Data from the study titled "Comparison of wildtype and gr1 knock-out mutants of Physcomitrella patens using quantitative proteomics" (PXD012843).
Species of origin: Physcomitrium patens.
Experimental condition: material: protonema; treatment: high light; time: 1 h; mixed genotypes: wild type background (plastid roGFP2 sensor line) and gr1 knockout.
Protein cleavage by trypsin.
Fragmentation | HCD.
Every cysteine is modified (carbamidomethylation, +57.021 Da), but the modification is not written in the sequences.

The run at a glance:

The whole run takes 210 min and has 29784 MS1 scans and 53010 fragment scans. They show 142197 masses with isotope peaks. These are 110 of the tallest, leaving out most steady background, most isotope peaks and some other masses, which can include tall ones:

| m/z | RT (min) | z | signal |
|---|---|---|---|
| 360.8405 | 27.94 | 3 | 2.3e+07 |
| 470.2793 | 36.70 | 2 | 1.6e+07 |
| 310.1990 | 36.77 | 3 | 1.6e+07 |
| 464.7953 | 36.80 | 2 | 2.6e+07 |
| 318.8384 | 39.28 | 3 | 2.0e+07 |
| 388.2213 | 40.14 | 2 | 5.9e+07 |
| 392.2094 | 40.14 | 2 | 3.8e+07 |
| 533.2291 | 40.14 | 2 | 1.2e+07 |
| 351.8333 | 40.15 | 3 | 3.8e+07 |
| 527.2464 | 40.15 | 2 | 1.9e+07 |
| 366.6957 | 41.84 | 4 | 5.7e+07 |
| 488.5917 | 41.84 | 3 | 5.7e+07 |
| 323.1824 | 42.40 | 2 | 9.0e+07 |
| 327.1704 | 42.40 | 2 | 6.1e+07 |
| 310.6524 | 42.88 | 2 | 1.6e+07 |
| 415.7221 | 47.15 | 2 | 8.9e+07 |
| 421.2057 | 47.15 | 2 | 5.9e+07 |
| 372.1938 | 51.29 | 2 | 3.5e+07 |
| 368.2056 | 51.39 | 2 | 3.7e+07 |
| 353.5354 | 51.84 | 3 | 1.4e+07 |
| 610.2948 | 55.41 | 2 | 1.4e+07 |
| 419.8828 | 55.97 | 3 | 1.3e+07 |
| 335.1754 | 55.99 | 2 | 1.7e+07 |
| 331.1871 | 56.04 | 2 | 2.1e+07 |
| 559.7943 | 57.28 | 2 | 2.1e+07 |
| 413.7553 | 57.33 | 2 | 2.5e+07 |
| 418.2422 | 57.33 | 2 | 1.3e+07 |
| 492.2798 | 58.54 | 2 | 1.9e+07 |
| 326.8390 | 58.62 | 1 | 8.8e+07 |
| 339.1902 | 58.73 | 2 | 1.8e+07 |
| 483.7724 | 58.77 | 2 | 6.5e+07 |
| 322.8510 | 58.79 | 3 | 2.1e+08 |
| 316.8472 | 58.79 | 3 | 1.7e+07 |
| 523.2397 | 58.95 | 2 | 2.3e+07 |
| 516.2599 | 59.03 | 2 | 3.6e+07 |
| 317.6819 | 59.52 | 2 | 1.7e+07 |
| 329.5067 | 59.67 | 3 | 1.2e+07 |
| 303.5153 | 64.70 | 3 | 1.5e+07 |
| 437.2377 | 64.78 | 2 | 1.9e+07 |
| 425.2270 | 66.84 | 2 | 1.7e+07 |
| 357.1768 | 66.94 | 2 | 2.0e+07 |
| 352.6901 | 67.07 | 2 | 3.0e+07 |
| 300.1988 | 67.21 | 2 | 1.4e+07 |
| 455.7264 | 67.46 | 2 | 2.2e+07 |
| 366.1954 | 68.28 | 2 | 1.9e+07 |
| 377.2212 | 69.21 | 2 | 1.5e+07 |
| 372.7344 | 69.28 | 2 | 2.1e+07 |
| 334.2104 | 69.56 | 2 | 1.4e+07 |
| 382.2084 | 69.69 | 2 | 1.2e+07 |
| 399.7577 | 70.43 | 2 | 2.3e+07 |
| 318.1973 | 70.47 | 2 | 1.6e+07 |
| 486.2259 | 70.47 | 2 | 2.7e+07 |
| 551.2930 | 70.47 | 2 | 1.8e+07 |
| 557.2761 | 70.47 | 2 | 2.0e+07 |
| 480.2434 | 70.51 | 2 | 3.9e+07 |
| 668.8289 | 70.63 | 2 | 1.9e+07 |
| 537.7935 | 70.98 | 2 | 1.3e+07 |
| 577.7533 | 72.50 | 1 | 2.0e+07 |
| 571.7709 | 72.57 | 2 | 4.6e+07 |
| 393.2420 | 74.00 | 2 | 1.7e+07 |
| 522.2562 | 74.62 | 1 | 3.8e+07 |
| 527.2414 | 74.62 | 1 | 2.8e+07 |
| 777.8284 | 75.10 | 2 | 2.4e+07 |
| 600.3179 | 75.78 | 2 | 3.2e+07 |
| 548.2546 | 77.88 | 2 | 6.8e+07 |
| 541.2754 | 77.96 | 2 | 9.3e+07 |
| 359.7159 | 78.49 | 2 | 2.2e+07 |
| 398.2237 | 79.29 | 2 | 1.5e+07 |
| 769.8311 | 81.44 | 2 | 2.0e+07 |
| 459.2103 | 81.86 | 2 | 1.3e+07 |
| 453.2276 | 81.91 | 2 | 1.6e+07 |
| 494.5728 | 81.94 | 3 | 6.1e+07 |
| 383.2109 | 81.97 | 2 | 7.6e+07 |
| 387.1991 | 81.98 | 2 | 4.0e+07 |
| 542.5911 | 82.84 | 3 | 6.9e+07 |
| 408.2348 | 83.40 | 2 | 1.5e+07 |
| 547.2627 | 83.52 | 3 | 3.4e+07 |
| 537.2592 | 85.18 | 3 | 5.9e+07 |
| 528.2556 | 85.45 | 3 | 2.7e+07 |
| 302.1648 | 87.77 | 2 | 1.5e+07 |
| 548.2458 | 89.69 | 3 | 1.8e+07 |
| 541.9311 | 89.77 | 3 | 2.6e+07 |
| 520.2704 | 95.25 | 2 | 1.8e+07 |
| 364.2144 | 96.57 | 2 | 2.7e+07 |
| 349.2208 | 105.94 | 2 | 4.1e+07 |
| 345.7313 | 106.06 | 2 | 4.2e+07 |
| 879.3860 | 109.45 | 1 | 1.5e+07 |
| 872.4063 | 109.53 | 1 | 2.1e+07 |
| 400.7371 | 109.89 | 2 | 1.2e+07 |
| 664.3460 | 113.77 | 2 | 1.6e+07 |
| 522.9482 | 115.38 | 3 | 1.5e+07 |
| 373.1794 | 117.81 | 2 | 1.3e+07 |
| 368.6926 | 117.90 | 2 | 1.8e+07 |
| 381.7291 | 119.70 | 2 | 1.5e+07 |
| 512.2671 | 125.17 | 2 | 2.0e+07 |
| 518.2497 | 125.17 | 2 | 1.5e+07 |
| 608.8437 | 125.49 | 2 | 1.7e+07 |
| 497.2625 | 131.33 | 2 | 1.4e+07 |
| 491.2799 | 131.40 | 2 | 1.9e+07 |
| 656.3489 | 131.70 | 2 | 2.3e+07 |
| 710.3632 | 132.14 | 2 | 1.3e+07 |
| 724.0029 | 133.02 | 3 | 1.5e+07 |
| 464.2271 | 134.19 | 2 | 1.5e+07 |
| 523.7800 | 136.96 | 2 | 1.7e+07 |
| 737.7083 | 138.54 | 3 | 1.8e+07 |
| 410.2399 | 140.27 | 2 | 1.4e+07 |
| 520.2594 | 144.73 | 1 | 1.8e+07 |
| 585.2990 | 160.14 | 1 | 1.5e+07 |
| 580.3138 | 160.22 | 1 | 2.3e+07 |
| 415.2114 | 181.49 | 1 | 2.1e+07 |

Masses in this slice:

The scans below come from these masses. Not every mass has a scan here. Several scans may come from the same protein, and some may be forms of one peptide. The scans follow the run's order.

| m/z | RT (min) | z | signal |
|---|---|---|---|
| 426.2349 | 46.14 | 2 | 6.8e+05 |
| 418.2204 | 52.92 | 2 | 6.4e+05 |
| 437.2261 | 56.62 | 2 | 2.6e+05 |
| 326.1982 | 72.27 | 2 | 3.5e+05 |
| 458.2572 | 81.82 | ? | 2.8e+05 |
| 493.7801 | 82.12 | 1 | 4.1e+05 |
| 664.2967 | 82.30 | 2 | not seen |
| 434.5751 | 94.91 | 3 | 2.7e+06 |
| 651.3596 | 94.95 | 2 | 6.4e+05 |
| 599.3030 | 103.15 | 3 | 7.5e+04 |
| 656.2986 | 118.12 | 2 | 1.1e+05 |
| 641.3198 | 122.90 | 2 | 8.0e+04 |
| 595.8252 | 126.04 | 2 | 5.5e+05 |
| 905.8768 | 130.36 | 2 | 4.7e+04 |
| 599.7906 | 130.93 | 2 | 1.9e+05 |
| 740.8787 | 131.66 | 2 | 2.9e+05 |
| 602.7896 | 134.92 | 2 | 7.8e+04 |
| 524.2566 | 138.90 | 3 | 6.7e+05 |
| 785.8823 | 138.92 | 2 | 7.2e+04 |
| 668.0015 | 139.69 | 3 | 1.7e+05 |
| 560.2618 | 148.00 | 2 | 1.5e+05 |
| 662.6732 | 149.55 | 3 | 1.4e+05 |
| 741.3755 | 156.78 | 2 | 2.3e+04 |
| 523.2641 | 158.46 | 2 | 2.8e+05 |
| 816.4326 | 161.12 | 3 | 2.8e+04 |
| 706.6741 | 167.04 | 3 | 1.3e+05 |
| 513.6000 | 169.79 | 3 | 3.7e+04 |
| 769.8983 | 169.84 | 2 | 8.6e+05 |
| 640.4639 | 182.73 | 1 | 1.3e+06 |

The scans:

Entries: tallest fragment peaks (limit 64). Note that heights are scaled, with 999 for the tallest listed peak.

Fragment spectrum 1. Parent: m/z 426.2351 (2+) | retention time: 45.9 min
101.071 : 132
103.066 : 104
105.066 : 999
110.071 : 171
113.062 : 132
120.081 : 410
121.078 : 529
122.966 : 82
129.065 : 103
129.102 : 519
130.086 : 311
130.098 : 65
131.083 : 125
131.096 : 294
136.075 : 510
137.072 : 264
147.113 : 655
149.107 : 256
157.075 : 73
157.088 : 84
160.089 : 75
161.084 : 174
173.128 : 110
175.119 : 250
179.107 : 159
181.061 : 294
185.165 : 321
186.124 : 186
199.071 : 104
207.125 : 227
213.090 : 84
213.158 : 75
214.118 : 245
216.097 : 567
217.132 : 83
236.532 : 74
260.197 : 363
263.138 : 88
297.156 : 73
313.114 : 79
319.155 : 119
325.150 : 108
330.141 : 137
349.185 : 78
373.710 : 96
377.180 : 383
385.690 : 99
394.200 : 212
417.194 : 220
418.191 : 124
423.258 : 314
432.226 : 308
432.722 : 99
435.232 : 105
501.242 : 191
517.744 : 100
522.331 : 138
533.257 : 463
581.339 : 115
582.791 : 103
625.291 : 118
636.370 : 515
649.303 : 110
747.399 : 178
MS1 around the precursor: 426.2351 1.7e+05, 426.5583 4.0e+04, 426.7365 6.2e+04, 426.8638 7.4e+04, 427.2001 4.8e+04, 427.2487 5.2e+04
Annotation: imm(Q) = 101.07 | y1-H2O = 129.10 | y1-NH3 = 130.09 | imm(Y) = 136.08 | y1 = 147.11 | b2-NH3 = 199.07 | b2 = 216.10 | y2 = 260.20 | b3-NH3 = 313.11 | b3 = 330.14 | internal-NVY = 377.18 | y3 = 423.26 | y4 = 522.33 | y5 = 636.37 | y6-NH3 = 747.40
Potential peptides: {"SQNVYLK": "99%"}
From: Large ribosomal subunit protein uL15/eL18 domain-containing protein (LOC112278218, A9TSA3)

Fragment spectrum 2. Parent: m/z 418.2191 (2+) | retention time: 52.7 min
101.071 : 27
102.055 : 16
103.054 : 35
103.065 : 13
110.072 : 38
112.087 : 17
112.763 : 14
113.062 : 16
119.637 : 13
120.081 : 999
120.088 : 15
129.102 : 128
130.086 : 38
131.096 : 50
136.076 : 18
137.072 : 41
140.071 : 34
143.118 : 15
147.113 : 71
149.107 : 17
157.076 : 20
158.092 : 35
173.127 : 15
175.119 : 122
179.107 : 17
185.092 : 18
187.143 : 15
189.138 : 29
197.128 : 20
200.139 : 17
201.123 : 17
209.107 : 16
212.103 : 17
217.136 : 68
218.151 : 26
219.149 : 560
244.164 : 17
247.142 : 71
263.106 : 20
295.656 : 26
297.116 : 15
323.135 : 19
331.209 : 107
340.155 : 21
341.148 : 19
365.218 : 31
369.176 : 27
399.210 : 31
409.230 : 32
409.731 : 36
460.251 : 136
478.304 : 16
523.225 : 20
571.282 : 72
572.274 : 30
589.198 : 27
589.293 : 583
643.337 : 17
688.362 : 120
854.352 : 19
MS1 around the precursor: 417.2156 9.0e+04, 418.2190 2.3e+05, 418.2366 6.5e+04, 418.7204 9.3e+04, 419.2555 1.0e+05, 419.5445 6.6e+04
Annotation: imm(E) = 102.06 | imm(R-NH3) = 112.09 | imm(F) = 120.08 | y1-NH3 = 158.09 | y1 = 175.12 | a2 = 219.15 | b2 = 247.14 | y3 = 331.21 | y4 = 460.25 | y5-H2O = 571.28 | y5 = 589.29 | y6 = 688.36
Potential peptides: {"FVEEGVR": "99%"}
From: Carbonic anhydrase (LOC112284757, A0A2K1KBP3)

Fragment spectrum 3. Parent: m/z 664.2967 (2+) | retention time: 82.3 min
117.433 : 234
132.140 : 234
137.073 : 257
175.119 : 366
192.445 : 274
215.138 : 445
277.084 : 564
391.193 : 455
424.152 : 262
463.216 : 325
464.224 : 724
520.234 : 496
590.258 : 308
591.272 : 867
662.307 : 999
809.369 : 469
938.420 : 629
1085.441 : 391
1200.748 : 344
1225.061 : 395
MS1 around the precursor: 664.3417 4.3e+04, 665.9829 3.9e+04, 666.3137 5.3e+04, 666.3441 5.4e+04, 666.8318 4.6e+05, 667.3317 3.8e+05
Annotation: y1 = 175.12 | a2 = 215.14 | internal-EM(ox) = 277.08 | y3 = 391.19 | internal-M(ox)EF = 424.15 | y4 = 520.23 | y5 = 591.27 | y6 = 662.31 | y7 = 809.37 | y8 = 938.42
Potential peptides: {"LEM(ox)EFAAETDR": "99%"}
From: Gamma-interferon-inducible lysosomal thiol reductase (LOC112286095, A0A7I4EBW8)

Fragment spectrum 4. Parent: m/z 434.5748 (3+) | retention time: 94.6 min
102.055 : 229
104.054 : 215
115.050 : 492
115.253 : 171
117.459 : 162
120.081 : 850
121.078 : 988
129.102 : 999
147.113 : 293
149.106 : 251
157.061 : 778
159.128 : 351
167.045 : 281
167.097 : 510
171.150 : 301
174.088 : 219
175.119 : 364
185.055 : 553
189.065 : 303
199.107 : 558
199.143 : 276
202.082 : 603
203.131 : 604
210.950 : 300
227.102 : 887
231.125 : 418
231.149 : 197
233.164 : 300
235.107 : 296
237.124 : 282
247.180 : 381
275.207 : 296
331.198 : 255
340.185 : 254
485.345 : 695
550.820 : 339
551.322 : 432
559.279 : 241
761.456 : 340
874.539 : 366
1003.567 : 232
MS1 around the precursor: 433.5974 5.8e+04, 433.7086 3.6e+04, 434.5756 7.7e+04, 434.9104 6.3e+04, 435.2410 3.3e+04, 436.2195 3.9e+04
Annotation: imm(E) = 102.06 | imm(F) = 120.08 | y1-H2O = 129.10 | y1 = 147.11 | a2 = 174.09 | b2-NH3 = 185.06 | b2 = 202.08 | y2 = 275.21 | internal-PEI = 340.19 | y4 = 485.35 | y9++ = 550.82 | y9++ 13C = 551.32 | y6 = 761.46 | y7 = 874.54
Potential peptides: {"SNPEIFEPLKK": "99%"}
From: Carbonic anhydrase (LOC112284757, A0A2K1KBP3)

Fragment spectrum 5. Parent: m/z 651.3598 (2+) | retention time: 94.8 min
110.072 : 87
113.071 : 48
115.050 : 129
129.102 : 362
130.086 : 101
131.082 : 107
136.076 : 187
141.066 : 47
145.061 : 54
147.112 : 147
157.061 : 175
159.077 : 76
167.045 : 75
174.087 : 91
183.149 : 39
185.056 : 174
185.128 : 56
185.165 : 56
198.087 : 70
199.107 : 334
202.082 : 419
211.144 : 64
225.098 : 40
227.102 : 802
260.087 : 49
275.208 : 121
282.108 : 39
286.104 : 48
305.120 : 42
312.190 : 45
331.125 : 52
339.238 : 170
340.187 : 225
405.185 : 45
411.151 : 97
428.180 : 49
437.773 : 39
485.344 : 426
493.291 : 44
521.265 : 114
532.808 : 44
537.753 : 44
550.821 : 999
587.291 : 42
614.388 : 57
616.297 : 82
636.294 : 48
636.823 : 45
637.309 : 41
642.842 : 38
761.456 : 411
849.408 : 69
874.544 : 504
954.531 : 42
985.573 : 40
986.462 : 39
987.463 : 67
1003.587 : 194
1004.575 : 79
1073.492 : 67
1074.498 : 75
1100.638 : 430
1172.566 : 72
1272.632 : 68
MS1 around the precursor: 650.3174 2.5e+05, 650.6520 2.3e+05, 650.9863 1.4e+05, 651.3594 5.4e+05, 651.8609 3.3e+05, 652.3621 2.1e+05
Same neutral mass as scan 4, in a different charge state and at about the same time. Recurring here: scan 4's b2, y1, y2, y4, y6, y7 and y9++.
Annotation: y1-H2O = 129.10 | y1-NH3 = 130.09 | y1 = 147.11 | a2 = 174.09 | internal-PL-CO = 183.15 | b2-NH3 = 185.06 | internal-PE-CO = 199.11 | b2 = 202.08 | internal-PL = 211.14 | internal-PE = 227.10 | y2 = 275.21 | b3-NH3 = 282.11 | internal-PLK = 339.24 | internal-PEI = 340.19 | b4-NH3 = 411.15 | b4 = 428.18 | y7++ = 437.77 | y4 = 485.34 | y8-H2O++ = 493.29 | y9++ = 550.82 | y5 = 614.39 | internal-PEIFE = 616.30 | parent-NH3++ = 642.84 | y6 = 761.46 | y7 = 874.54 | y8-H2O = 985.57 | y8 = 1003.59 | y9 = 1100.64
Potential peptides: {"SNPEIFEPLKK": "99%"}
From: Carbonic anhydrase (LOC112284757, A0A2K1KBP3)
Looks chimeric with: ASGDYAIVVSHNVDSGTTR/3 at m/z 650.32, with b2 = 159.08 | b4 = 331.13 | y5 = 521.27 | y6 = 636.29 | y8 = 849.41 | y9 = 986.46 | y10 = 1073.49 | y11 = 1172.57

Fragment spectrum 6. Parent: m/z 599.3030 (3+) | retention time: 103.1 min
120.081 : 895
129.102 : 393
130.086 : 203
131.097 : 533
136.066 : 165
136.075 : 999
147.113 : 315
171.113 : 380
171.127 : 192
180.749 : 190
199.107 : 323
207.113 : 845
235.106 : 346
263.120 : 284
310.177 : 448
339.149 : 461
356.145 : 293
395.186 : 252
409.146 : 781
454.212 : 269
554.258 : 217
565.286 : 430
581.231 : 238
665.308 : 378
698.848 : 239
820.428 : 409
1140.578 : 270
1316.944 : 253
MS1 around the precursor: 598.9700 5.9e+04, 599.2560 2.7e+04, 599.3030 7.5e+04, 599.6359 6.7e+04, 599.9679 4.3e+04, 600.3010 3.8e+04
Annotation: none made
Potential peptides: not identified

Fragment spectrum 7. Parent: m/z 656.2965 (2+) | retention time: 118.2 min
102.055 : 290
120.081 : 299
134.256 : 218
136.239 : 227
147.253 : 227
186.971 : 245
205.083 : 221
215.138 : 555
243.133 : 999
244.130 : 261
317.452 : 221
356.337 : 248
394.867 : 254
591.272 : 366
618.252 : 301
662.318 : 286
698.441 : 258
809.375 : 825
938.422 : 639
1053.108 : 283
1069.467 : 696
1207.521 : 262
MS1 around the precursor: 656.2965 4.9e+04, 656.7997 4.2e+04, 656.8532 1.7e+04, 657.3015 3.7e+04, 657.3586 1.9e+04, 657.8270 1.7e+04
Compared with scan 3, this peptide measures about 16.00 Da lighter. Recurring here: that scan's y5, y6, y7 and y8.
Annotation: imm(E) = 102.06 | imm(F) = 120.08 | a2 = 215.14 | b2 = 243.13 | y5 = 591.27 | y6 = 662.32 | y7 = 809.38 | y8 = 938.42 | y9 = 1069.47
Potential peptides: {"LEMEFAAETDR": "99%"}
From: Gamma-interferon-inducible lysosomal thiol reductase (LOC112286095, A0A7I4EBW8)

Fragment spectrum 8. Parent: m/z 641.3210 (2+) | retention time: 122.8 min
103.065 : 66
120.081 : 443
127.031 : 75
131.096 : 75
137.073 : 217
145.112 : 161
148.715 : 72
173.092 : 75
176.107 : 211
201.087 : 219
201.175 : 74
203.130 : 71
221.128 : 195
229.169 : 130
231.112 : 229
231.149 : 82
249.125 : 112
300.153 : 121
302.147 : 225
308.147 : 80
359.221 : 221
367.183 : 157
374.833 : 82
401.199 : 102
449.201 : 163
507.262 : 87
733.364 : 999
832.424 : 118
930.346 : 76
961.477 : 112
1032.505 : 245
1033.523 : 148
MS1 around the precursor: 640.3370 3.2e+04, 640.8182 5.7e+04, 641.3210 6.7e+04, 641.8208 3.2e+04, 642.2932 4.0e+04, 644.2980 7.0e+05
Annotation: imm(F) = 120.08 | internal-TA = 173.09 | internal-AE = 201.09 | a2 = 221.13 | b2-H2O = 231.11 | b2 = 249.13 | internal-AEV = 300.15 | b3-H2O = 302.15 | y6++ = 367.18 | internal-TAEV = 401.20 | b4 = 449.20 | y4 = 507.26 | y6 = 733.36 | y7 = 832.42 | y8 = 961.48 | y9 = 1032.51
Potential peptides: {"FTAEVPEFQGR at M+1": "99%"}
From: isoleucine--tRNA ligase (LOC112293672, A0A2K1J8Y9)

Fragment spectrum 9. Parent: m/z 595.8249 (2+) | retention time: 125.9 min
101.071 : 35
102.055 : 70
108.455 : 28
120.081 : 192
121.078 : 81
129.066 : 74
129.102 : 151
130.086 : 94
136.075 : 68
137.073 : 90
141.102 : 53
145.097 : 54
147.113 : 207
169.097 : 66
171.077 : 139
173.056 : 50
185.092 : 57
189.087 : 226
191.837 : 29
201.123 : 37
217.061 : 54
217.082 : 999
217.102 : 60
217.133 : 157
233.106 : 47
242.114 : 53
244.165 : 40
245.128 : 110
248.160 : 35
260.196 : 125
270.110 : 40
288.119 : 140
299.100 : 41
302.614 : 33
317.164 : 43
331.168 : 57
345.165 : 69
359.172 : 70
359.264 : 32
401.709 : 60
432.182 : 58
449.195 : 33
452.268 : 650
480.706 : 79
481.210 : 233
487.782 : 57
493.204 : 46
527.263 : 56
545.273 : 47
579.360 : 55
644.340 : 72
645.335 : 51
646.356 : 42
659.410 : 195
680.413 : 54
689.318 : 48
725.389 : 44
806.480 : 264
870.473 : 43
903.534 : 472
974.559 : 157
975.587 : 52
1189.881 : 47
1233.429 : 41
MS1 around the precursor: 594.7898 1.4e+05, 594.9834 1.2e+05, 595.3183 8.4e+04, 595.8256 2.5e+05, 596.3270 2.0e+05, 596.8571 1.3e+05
Annotation: imm(F) = 120.08 | y1-H2O = 129.10 | y1-NH3 = 130.09 | internal-AP-CO = 141.10 | y1 = 147.11 | internal-AP = 169.10 | a2 = 189.09 | b2 = 217.08 | internal-PF-CO = 217.13 | internal-PF = 245.13 | y2 = 260.20 | b3-H2O = 270.11 | b3 = 288.12 | internal-PFN = 359.17 | y3 = 359.26 | y8++ = 452.27 | y9++ = 487.78 | internal-PFNSV = 545.27 | internal-PFNSVV = 644.34 | y6 = 659.41 | y7 = 806.48 | y8 = 903.53 | y9 = 974.56
Potential peptides: {"TDAPFNSVVLK": "99%"}
From: Large ribosomal subunit protein uL15/eL18 domain-containing protein (LOC112278218, A9TSA3)

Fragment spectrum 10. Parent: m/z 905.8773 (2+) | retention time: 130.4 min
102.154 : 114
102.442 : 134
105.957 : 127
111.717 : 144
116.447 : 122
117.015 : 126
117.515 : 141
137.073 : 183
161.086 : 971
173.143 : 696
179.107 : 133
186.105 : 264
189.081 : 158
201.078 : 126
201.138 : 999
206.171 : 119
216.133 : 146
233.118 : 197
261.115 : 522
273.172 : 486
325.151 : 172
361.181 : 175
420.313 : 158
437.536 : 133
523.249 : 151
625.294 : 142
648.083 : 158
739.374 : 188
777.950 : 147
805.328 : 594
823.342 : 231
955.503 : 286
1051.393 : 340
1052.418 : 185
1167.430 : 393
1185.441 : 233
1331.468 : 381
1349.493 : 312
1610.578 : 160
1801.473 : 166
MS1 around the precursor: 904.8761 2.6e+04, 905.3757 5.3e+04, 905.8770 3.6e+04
Annotation: none made
Potential peptides: none found

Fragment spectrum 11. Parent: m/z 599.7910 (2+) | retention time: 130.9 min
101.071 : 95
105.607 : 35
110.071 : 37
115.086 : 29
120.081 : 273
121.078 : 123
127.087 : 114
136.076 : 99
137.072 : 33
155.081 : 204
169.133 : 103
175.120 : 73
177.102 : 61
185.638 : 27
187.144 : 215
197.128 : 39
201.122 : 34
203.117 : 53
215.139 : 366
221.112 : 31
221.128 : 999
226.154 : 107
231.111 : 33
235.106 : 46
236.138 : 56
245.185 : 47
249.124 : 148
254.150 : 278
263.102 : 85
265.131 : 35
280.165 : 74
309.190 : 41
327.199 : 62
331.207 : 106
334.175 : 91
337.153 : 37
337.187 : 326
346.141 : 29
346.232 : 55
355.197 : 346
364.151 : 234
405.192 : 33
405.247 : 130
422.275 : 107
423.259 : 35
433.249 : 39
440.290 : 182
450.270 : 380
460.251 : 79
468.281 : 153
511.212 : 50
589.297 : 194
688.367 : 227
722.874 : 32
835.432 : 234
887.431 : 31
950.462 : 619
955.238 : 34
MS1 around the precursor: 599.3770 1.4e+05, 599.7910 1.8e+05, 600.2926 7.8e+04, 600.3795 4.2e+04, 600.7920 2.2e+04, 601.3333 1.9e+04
Against scan 2, the neutral mass is about 363.14 Da heavier. Recurring here: that scan's y1, y3, y4, y5 and y6.
Annotation: imm(F) = 120.08 | y1 = 175.12 | a2 = 221.13 | b2-H2O = 231.11 | internal-FD-CO = 235.11 | b2 = 249.12 | internal-FD = 263.10 | y3 = 331.21 | b3-H2O = 346.14 | b3 = 364.15 | y4 = 460.25 | b4 = 511.21 | y5 = 589.30 | y6 = 688.37 | y7 = 835.43 | y8 = 950.46
Potential peptides: {"TFDFVEEGVR": "99%"}
From: Carbonic anhydrase (LOC112284757, A0A2K1KBP3)

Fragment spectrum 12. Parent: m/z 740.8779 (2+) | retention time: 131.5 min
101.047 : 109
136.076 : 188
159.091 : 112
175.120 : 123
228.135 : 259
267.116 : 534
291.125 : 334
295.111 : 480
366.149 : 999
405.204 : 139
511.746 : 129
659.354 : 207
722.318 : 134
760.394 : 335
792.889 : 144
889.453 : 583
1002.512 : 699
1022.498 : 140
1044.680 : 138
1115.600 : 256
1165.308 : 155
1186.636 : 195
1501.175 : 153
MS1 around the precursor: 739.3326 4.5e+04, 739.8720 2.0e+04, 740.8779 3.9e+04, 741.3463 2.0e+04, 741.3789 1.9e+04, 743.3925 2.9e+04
Annotation: imm(Y) = 136.08 | y1 = 175.12 | a2 = 267.12 | b2 = 295.11 | b3 = 366.15 | y6 = 659.35 | y7 = 760.39 | y8 = 889.45 | y9 = 1002.51 | y10 = 1115.60 | y11 = 1186.64
Potential peptides: {"MYAIIETGGEQLR": "99%"}
From: Large ribosomal subunit protein bL21c (rpl21, Q6YXQ5)

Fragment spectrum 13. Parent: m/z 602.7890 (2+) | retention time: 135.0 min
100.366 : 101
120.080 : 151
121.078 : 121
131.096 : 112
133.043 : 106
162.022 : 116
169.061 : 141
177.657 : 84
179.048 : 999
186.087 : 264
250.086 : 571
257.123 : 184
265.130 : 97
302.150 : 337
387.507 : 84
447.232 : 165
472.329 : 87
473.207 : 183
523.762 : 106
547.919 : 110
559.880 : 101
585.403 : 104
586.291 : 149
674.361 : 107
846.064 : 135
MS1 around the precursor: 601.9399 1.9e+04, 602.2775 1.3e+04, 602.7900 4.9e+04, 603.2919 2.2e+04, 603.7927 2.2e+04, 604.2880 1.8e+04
Annotation: imm(C(cam)) = 133.04 | b2-NH3 = 169.06 | y1 = 179.05 | b2 = 186.09 | y2 = 250.09 | b3 = 257.12 | internal-PEVM(ox) = 473.21 | internal-PEVM(ox)I = 586.29
Potential peptides: {"GQAPEVM(ox)IIAC": "80%", "other": "20%"}
From: Carbonic anhydrase (LOC112284757, A0A2K1KBP3), if the peptide is right

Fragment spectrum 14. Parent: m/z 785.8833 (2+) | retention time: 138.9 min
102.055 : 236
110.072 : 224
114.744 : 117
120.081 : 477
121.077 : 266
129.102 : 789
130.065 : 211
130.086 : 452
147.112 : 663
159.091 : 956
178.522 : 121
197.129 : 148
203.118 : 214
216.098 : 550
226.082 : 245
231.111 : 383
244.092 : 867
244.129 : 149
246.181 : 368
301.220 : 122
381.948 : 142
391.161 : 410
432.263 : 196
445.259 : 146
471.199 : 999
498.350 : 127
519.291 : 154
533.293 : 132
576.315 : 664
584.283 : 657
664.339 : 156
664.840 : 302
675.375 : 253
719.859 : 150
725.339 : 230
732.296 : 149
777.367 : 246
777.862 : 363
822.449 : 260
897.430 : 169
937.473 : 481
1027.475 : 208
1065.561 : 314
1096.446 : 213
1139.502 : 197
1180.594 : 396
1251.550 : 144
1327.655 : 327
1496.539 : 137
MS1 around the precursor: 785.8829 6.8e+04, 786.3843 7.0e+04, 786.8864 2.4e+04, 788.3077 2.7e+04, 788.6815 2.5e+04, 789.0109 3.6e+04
Annotation: imm(E) = 102.06 | imm(F) = 120.08 | y1-H2O = 129.10 | y1-NH3 = 130.09 | y1 = 147.11 | imm(W) = 159.09 | a2 = 216.10 | b2-H2O = 226.08 | b2 = 244.09 | internal-DK = 244.13 | y2 = 246.18 | b3 = 391.16 | y3 = 432.26 | y4 = 519.29 | y9++ = 533.29 | y5 = 576.32 | y11++ = 664.34 | y6 = 675.38 | y12-H2O++ = 719.86 | b6-NH3 = 732.30 | parent-NH3++ = 777.37 | parent-NH3++ 13C = 777.86 | y7 = 822.45 | y8 = 937.47 | y9 = 1065.56 | b10 = 1139.50 | y10 = 1180.59 | y11 = 1327.66
Potential peptides: {"NEFDKDFVGSWVK": "99%"}
From: Carbonic anhydrase (LOC112284757, A0A2K1KBP3)

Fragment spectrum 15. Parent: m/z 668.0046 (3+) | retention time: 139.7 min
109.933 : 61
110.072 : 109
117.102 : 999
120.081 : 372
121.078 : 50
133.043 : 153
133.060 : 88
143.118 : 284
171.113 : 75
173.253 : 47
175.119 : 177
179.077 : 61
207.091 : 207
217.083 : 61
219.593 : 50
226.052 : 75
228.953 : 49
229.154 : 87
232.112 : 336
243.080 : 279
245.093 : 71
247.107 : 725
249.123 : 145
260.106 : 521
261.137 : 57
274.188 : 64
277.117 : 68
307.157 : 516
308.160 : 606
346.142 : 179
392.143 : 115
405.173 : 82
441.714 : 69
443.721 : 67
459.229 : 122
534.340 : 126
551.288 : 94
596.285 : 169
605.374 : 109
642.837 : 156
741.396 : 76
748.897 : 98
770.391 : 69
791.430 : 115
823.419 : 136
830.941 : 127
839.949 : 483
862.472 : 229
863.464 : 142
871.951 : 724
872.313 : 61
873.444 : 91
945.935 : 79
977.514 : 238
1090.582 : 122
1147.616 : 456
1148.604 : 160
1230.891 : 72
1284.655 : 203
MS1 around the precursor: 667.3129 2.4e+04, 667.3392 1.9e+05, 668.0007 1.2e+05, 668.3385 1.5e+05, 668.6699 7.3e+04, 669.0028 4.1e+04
Annotation: imm(H) = 110.07 | imm(F) = 120.08 | imm(C(cam)) = 133.04 | y1 = 175.12 | a2 = 232.11 | b2 = 260.11 | y2 = 274.19 | internal-PTM(ox) = 346.14 | internal-GEAF = 405.17 | internal-PTM(ox)L = 459.23 | y4 = 534.34 | internal-PTM(ox)LH = 596.29 | y5 = 605.37 | y12++ = 642.84 | y7 = 791.43 | y15++ = 823.42 | y16-CH4SO++ = 839.95 | y8 = 862.47 | y16++ = 871.95 | y9 = 977.51 | y10 = 1090.58 | y11 = 1147.62 | y12 = 1284.66
Potential peptides: {"VCPTM(ox)LHGLDAGEAFIVR": "99%"}
From: Carbonic anhydrase (LOC112284757, A0A2K1KBP3)

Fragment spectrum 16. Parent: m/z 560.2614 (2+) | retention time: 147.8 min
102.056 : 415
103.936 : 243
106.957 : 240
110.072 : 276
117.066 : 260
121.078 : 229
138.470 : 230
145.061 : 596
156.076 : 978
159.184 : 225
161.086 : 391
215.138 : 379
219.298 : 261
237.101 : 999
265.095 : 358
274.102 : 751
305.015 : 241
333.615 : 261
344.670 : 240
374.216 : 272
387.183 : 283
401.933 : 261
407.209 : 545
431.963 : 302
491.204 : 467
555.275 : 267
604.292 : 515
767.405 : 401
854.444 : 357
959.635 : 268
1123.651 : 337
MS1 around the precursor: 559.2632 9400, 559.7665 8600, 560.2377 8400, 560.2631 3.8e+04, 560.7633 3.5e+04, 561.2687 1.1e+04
Annotation: imm(E) = 102.06 | imm(H) = 110.07 | a2 = 117.07 | b2 = 145.06 | y1 = 156.08 | b3 = 274.10 | b4 = 387.18 | y4 = 491.20 | y5 = 604.29
Potential peptides: {"SGELEIFGMH": "99%"}
From: Carbonic anhydrase (LOC112284757, A0A2K1KBP3)

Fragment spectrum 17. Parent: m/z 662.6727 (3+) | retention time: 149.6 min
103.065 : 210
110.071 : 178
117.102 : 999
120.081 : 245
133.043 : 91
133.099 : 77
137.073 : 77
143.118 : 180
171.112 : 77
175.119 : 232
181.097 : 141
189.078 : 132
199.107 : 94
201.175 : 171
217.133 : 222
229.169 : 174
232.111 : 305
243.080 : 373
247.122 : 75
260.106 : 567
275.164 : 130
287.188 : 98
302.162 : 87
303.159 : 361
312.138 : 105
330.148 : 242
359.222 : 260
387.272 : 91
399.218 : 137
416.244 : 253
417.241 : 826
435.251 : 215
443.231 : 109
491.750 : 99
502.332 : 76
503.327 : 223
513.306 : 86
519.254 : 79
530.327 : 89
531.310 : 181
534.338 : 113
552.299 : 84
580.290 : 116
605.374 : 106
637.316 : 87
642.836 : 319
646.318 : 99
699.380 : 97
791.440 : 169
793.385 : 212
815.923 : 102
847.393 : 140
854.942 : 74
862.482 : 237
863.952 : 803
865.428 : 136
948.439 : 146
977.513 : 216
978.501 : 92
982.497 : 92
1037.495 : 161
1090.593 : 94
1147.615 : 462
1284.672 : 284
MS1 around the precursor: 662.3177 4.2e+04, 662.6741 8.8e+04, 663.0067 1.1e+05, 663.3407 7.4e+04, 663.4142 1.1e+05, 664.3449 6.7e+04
Compared with scan 15, the neutral mass is about 16.00 Da lighter. Shared peaks include scan 15's y5, y7, y8, y9, y10, y11, y12 and y12++. Moved by the same mass, divided by the ion's charge: scan 15's y16++ to 863.95.
Annotation: imm(H) = 110.07 | imm(F) = 120.08 | imm(C(cam)) = 133.04 | y1 = 175.12 | a2 = 232.11 | b2 = 260.11 | internal-PTM-H2O = 312.14 | internal-PTM = 330.15 | y3 = 387.27 | internal-PTML = 443.23 | y4 = 534.34 | internal-PTMLH = 580.29 | y5 = 605.37 | internal-PTMLHG = 637.32 | y12++ = 642.84 | y13++ = 699.38 | y7 = 791.44 | y16-H2O++ = 854.94 | y8 = 862.48 | y16++ = 863.95 | y9 = 977.51 | y10 = 1090.59 | y11 = 1147.62 | y12 = 1284.67
Potential peptides: {"VCPTMLHGLDAGEAFIVR": "99%"}
From: Carbonic anhydrase (LOC112284757, A0A2K1KBP3)

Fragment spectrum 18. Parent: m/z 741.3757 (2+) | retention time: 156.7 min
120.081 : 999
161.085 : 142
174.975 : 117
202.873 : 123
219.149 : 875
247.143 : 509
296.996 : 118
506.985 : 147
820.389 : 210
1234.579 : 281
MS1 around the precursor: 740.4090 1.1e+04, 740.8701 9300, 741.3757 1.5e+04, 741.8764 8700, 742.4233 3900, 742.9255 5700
Annotation: imm(F) = 120.08 | a2 = 219.15 | b2 = 247.14 | y7 = 820.39 | y11 = 1234.58
Potential peptides: {"FVVDSICLDGKDL at M+1": "60%", "other": "40%"}
From: Large ribosomal subunit protein bL21c (rpl21, Q6YXQ5), if the peptide is right

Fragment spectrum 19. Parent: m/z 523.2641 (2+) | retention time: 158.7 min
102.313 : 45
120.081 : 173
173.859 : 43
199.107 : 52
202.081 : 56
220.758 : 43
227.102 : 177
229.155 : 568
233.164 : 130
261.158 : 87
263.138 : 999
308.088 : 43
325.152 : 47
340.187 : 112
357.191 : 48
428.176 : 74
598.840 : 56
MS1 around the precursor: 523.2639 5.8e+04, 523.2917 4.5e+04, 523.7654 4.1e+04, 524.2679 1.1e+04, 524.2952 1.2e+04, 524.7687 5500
Against scan 5, the neutral mass is about 256.19 Da lighter. The peaks in common include that scan's b2 and b4. Shifted by that mass: that scan's y4 to 229.16 (y2 here).
Annotation: imm(F) = 120.08 | b2 = 202.08 | y2 = 229.16 | y3-H2O = 340.19 | b4 = 428.18
Potential peptides: {"SNPEIFEPL": "80%", "other": "20%"}
From: Carbonic anhydrase (LOC112284757, A0A2K1KBP3), if the peptide is right

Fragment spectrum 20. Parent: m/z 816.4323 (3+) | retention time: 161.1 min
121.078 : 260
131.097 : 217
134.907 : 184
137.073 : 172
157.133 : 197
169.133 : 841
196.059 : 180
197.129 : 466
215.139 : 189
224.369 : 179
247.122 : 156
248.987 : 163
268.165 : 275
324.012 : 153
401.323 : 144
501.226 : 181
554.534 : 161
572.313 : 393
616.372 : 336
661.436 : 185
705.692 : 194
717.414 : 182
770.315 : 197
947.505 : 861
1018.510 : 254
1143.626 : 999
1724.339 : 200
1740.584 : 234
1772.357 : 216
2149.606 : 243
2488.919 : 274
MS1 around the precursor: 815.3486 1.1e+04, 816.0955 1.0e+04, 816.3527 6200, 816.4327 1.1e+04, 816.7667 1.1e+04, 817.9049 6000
Annotation: a2 = 157.13 | b3-H2O = 268.17 | y11++ = 572.31 | y6 = 616.37 | y7 = 717.41 | y9 = 947.51 | b11 = 1018.51 | y11 = 1143.63
Potential peptides: {"ALTAAGEAFSVGDLPVTETPVATTK at M+1": "60%", "other": "40%"}
From: Uncharacterized protein (LOC112295004, A0A2K1IZJ7), if the peptide is right

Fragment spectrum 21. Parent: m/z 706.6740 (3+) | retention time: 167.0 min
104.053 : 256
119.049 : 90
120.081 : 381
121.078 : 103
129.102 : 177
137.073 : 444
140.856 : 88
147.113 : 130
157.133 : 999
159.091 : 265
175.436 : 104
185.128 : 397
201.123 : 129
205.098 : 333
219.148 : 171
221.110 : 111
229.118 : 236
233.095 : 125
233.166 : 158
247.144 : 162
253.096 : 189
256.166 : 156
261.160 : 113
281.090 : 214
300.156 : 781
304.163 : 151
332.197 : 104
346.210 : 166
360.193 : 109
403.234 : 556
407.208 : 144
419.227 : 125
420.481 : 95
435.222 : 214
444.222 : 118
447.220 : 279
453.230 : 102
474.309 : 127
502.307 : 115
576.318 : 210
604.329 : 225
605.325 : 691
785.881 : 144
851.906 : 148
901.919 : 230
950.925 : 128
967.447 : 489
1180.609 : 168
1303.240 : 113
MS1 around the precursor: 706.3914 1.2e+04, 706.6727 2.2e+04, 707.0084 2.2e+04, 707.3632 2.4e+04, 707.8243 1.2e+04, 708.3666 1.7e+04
Against scan 14, this peptide measures about 547.25 Da heavier. Shared peaks include that scan's y1, y5 and y10.
Annotation: imm(M) = 104.05 | imm(F) = 120.08 | y1-H2O = 129.10 | y1 = 147.11 | a2 = 157.13 | imm(W) = 159.09 | b2 = 185.13 | internal-FVG = 304.16 | y5 = 576.32 | y13++ = 785.88 | y15++ = 901.92 | y16++ = 967.45 | y10 = 1180.61
Potential peptides: {"ALMTMNEFDKDFVGSWVK": "90%"}
From: Carbonic anhydrase (LOC112284757, A0A2K1KBP3)

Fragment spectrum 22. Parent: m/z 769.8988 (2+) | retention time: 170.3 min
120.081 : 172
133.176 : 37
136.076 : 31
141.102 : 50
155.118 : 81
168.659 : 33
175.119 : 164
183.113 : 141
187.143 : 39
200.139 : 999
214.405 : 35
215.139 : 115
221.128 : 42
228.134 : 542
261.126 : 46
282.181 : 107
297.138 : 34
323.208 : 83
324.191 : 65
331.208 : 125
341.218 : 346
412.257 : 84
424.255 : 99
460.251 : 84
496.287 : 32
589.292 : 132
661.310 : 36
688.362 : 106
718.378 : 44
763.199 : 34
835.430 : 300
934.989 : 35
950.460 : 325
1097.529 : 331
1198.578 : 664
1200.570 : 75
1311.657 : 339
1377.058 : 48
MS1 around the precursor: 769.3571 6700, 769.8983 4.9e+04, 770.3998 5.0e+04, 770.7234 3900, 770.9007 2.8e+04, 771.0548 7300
Compared with scan 11, this peptide measures about 340.22 Da heavier. Shared peaks include scan 11's y1, y3, y4, y5, y6, y7 and y8.
Annotation: imm(F) = 120.08 | y1 = 175.12 | internal-LT-CO = 187.14 | a2 = 200.14 | internal-LT = 215.14 | b2 = 228.13 | b3-H2O = 323.21 | b3-NH3 = 324.19 | y3 = 331.21 | b3 = 341.22 | b4-H2O = 424.26 | y4 = 460.25 | y5 = 589.29 | y6 = 688.36 | y7 = 835.43 | y8 = 950.46 | y9 = 1097.53 | y10 = 1198.58 | y11 = 1311.66
Potential peptides: {"NLLTFDFVEEGVR": "99%"}
From: Carbonic anhydrase (LOC112284757, A0A2K1KBP3)

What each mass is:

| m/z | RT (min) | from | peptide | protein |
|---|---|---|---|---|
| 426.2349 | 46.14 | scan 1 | SQNVYLK | Large ribosomal subunit protein uL15/eL18 domain-containing protein (A9TSA3) |
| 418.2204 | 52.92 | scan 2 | FVEEGVR | Carbonic anhydrase (A0A2K1KBP3) |
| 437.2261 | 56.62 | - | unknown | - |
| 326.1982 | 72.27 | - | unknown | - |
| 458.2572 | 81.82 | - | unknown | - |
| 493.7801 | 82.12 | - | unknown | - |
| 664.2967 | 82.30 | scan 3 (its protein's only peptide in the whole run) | LEM(ox)EFAAETDR | Gamma-interferon-inducible lysosomal thiol reductase (A0A7I4EBW8) (rests on one peptide) |
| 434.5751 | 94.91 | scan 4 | SNPEIFEPLKK | Carbonic anhydrase (A0A2K1KBP3) |
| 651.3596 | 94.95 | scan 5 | SNPEIFEPLKK | Carbonic anhydrase (A0A2K1KBP3) |
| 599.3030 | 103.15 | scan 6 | unknown | - |
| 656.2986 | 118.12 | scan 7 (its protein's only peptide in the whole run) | LEMEFAAETDR | Gamma-interferon-inducible lysosomal thiol reductase (A0A7I4EBW8) (rests on one peptide) |
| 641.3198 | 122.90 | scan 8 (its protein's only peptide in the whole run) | FTAEVPEFQGR at M+1 | isoleucine--tRNA ligase (A0A2K1J8Y9) (rests on one peptide) |
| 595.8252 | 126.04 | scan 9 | TDAPFNSVVLK | Large ribosomal subunit protein uL15/eL18 domain-containing protein (A9TSA3) |
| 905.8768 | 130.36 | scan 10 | unknown | - |
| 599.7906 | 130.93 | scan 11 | TFDFVEEGVR | Carbonic anhydrase (A0A2K1KBP3) |
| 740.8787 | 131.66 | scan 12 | MYAIIETGGEQLR | rpl21 |
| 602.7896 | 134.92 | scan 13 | GQAPEVM(ox)IIAC (uncertain) | Carbonic anhydrase (A0A2K1KBP3), if the peptide is right |
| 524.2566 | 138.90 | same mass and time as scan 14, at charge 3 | NEFDKDFVGSWVK | Carbonic anhydrase (A0A2K1KBP3) |
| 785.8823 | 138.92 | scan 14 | NEFDKDFVGSWVK | Carbonic anhydrase (A0A2K1KBP3) |
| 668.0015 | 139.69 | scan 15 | VCPTM(ox)LHGLDAGEAFIVR | Carbonic anhydrase (A0A2K1KBP3) |
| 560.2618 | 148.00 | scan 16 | SGELEIFGMH | Carbonic anhydrase (A0A2K1KBP3) |
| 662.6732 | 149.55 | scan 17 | VCPTMLHGLDAGEAFIVR | Carbonic anhydrase (A0A2K1KBP3) |
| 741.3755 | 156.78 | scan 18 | FVVDSICLDGKDL at M+1 (uncertain) | rpl21, if the peptide is right |
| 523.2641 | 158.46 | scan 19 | SNPEIFEPL (uncertain) | Carbonic anhydrase (A0A2K1KBP3), if the peptide is right |
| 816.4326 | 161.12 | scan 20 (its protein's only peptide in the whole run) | ALTAAGEAFSVGDLPVTETPVATTK at M+1 (uncertain) | Uncharacterized protein (A0A2K1IZJ7), if the peptide is right (rests on one peptide) |
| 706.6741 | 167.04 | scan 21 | ALMTMNEFDKDFVGSWVK | Carbonic anhydrase (A0A2K1KBP3) |
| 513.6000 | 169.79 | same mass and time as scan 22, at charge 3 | NLLTFDFVEEGVR | Carbonic anhydrase (A0A2K1KBP3) |
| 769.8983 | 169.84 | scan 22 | NLLTFDFVEEGVR | Carbonic anhydrase (A0A2K1KBP3) |
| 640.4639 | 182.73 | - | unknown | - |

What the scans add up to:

- Scans 1 and 9: 2 peptides of Large ribosomal subunit protein uL15/eL18 domain-containing protein (LOC112278218, A9TSA3). These scans cover residues 21-27 and 40-50 of its 186 residues.
- Scans 2, 4, 5, 11, 14, 15, 16, 17, 21 and 22: 8 peptides of Carbonic anhydrase (LOC112284757, A0A2K1KBP3). These scans cover residues 111-121, 137-154, 203-220 and 256-278 of its 304 residues. Scans 13 and 19 may belong here too.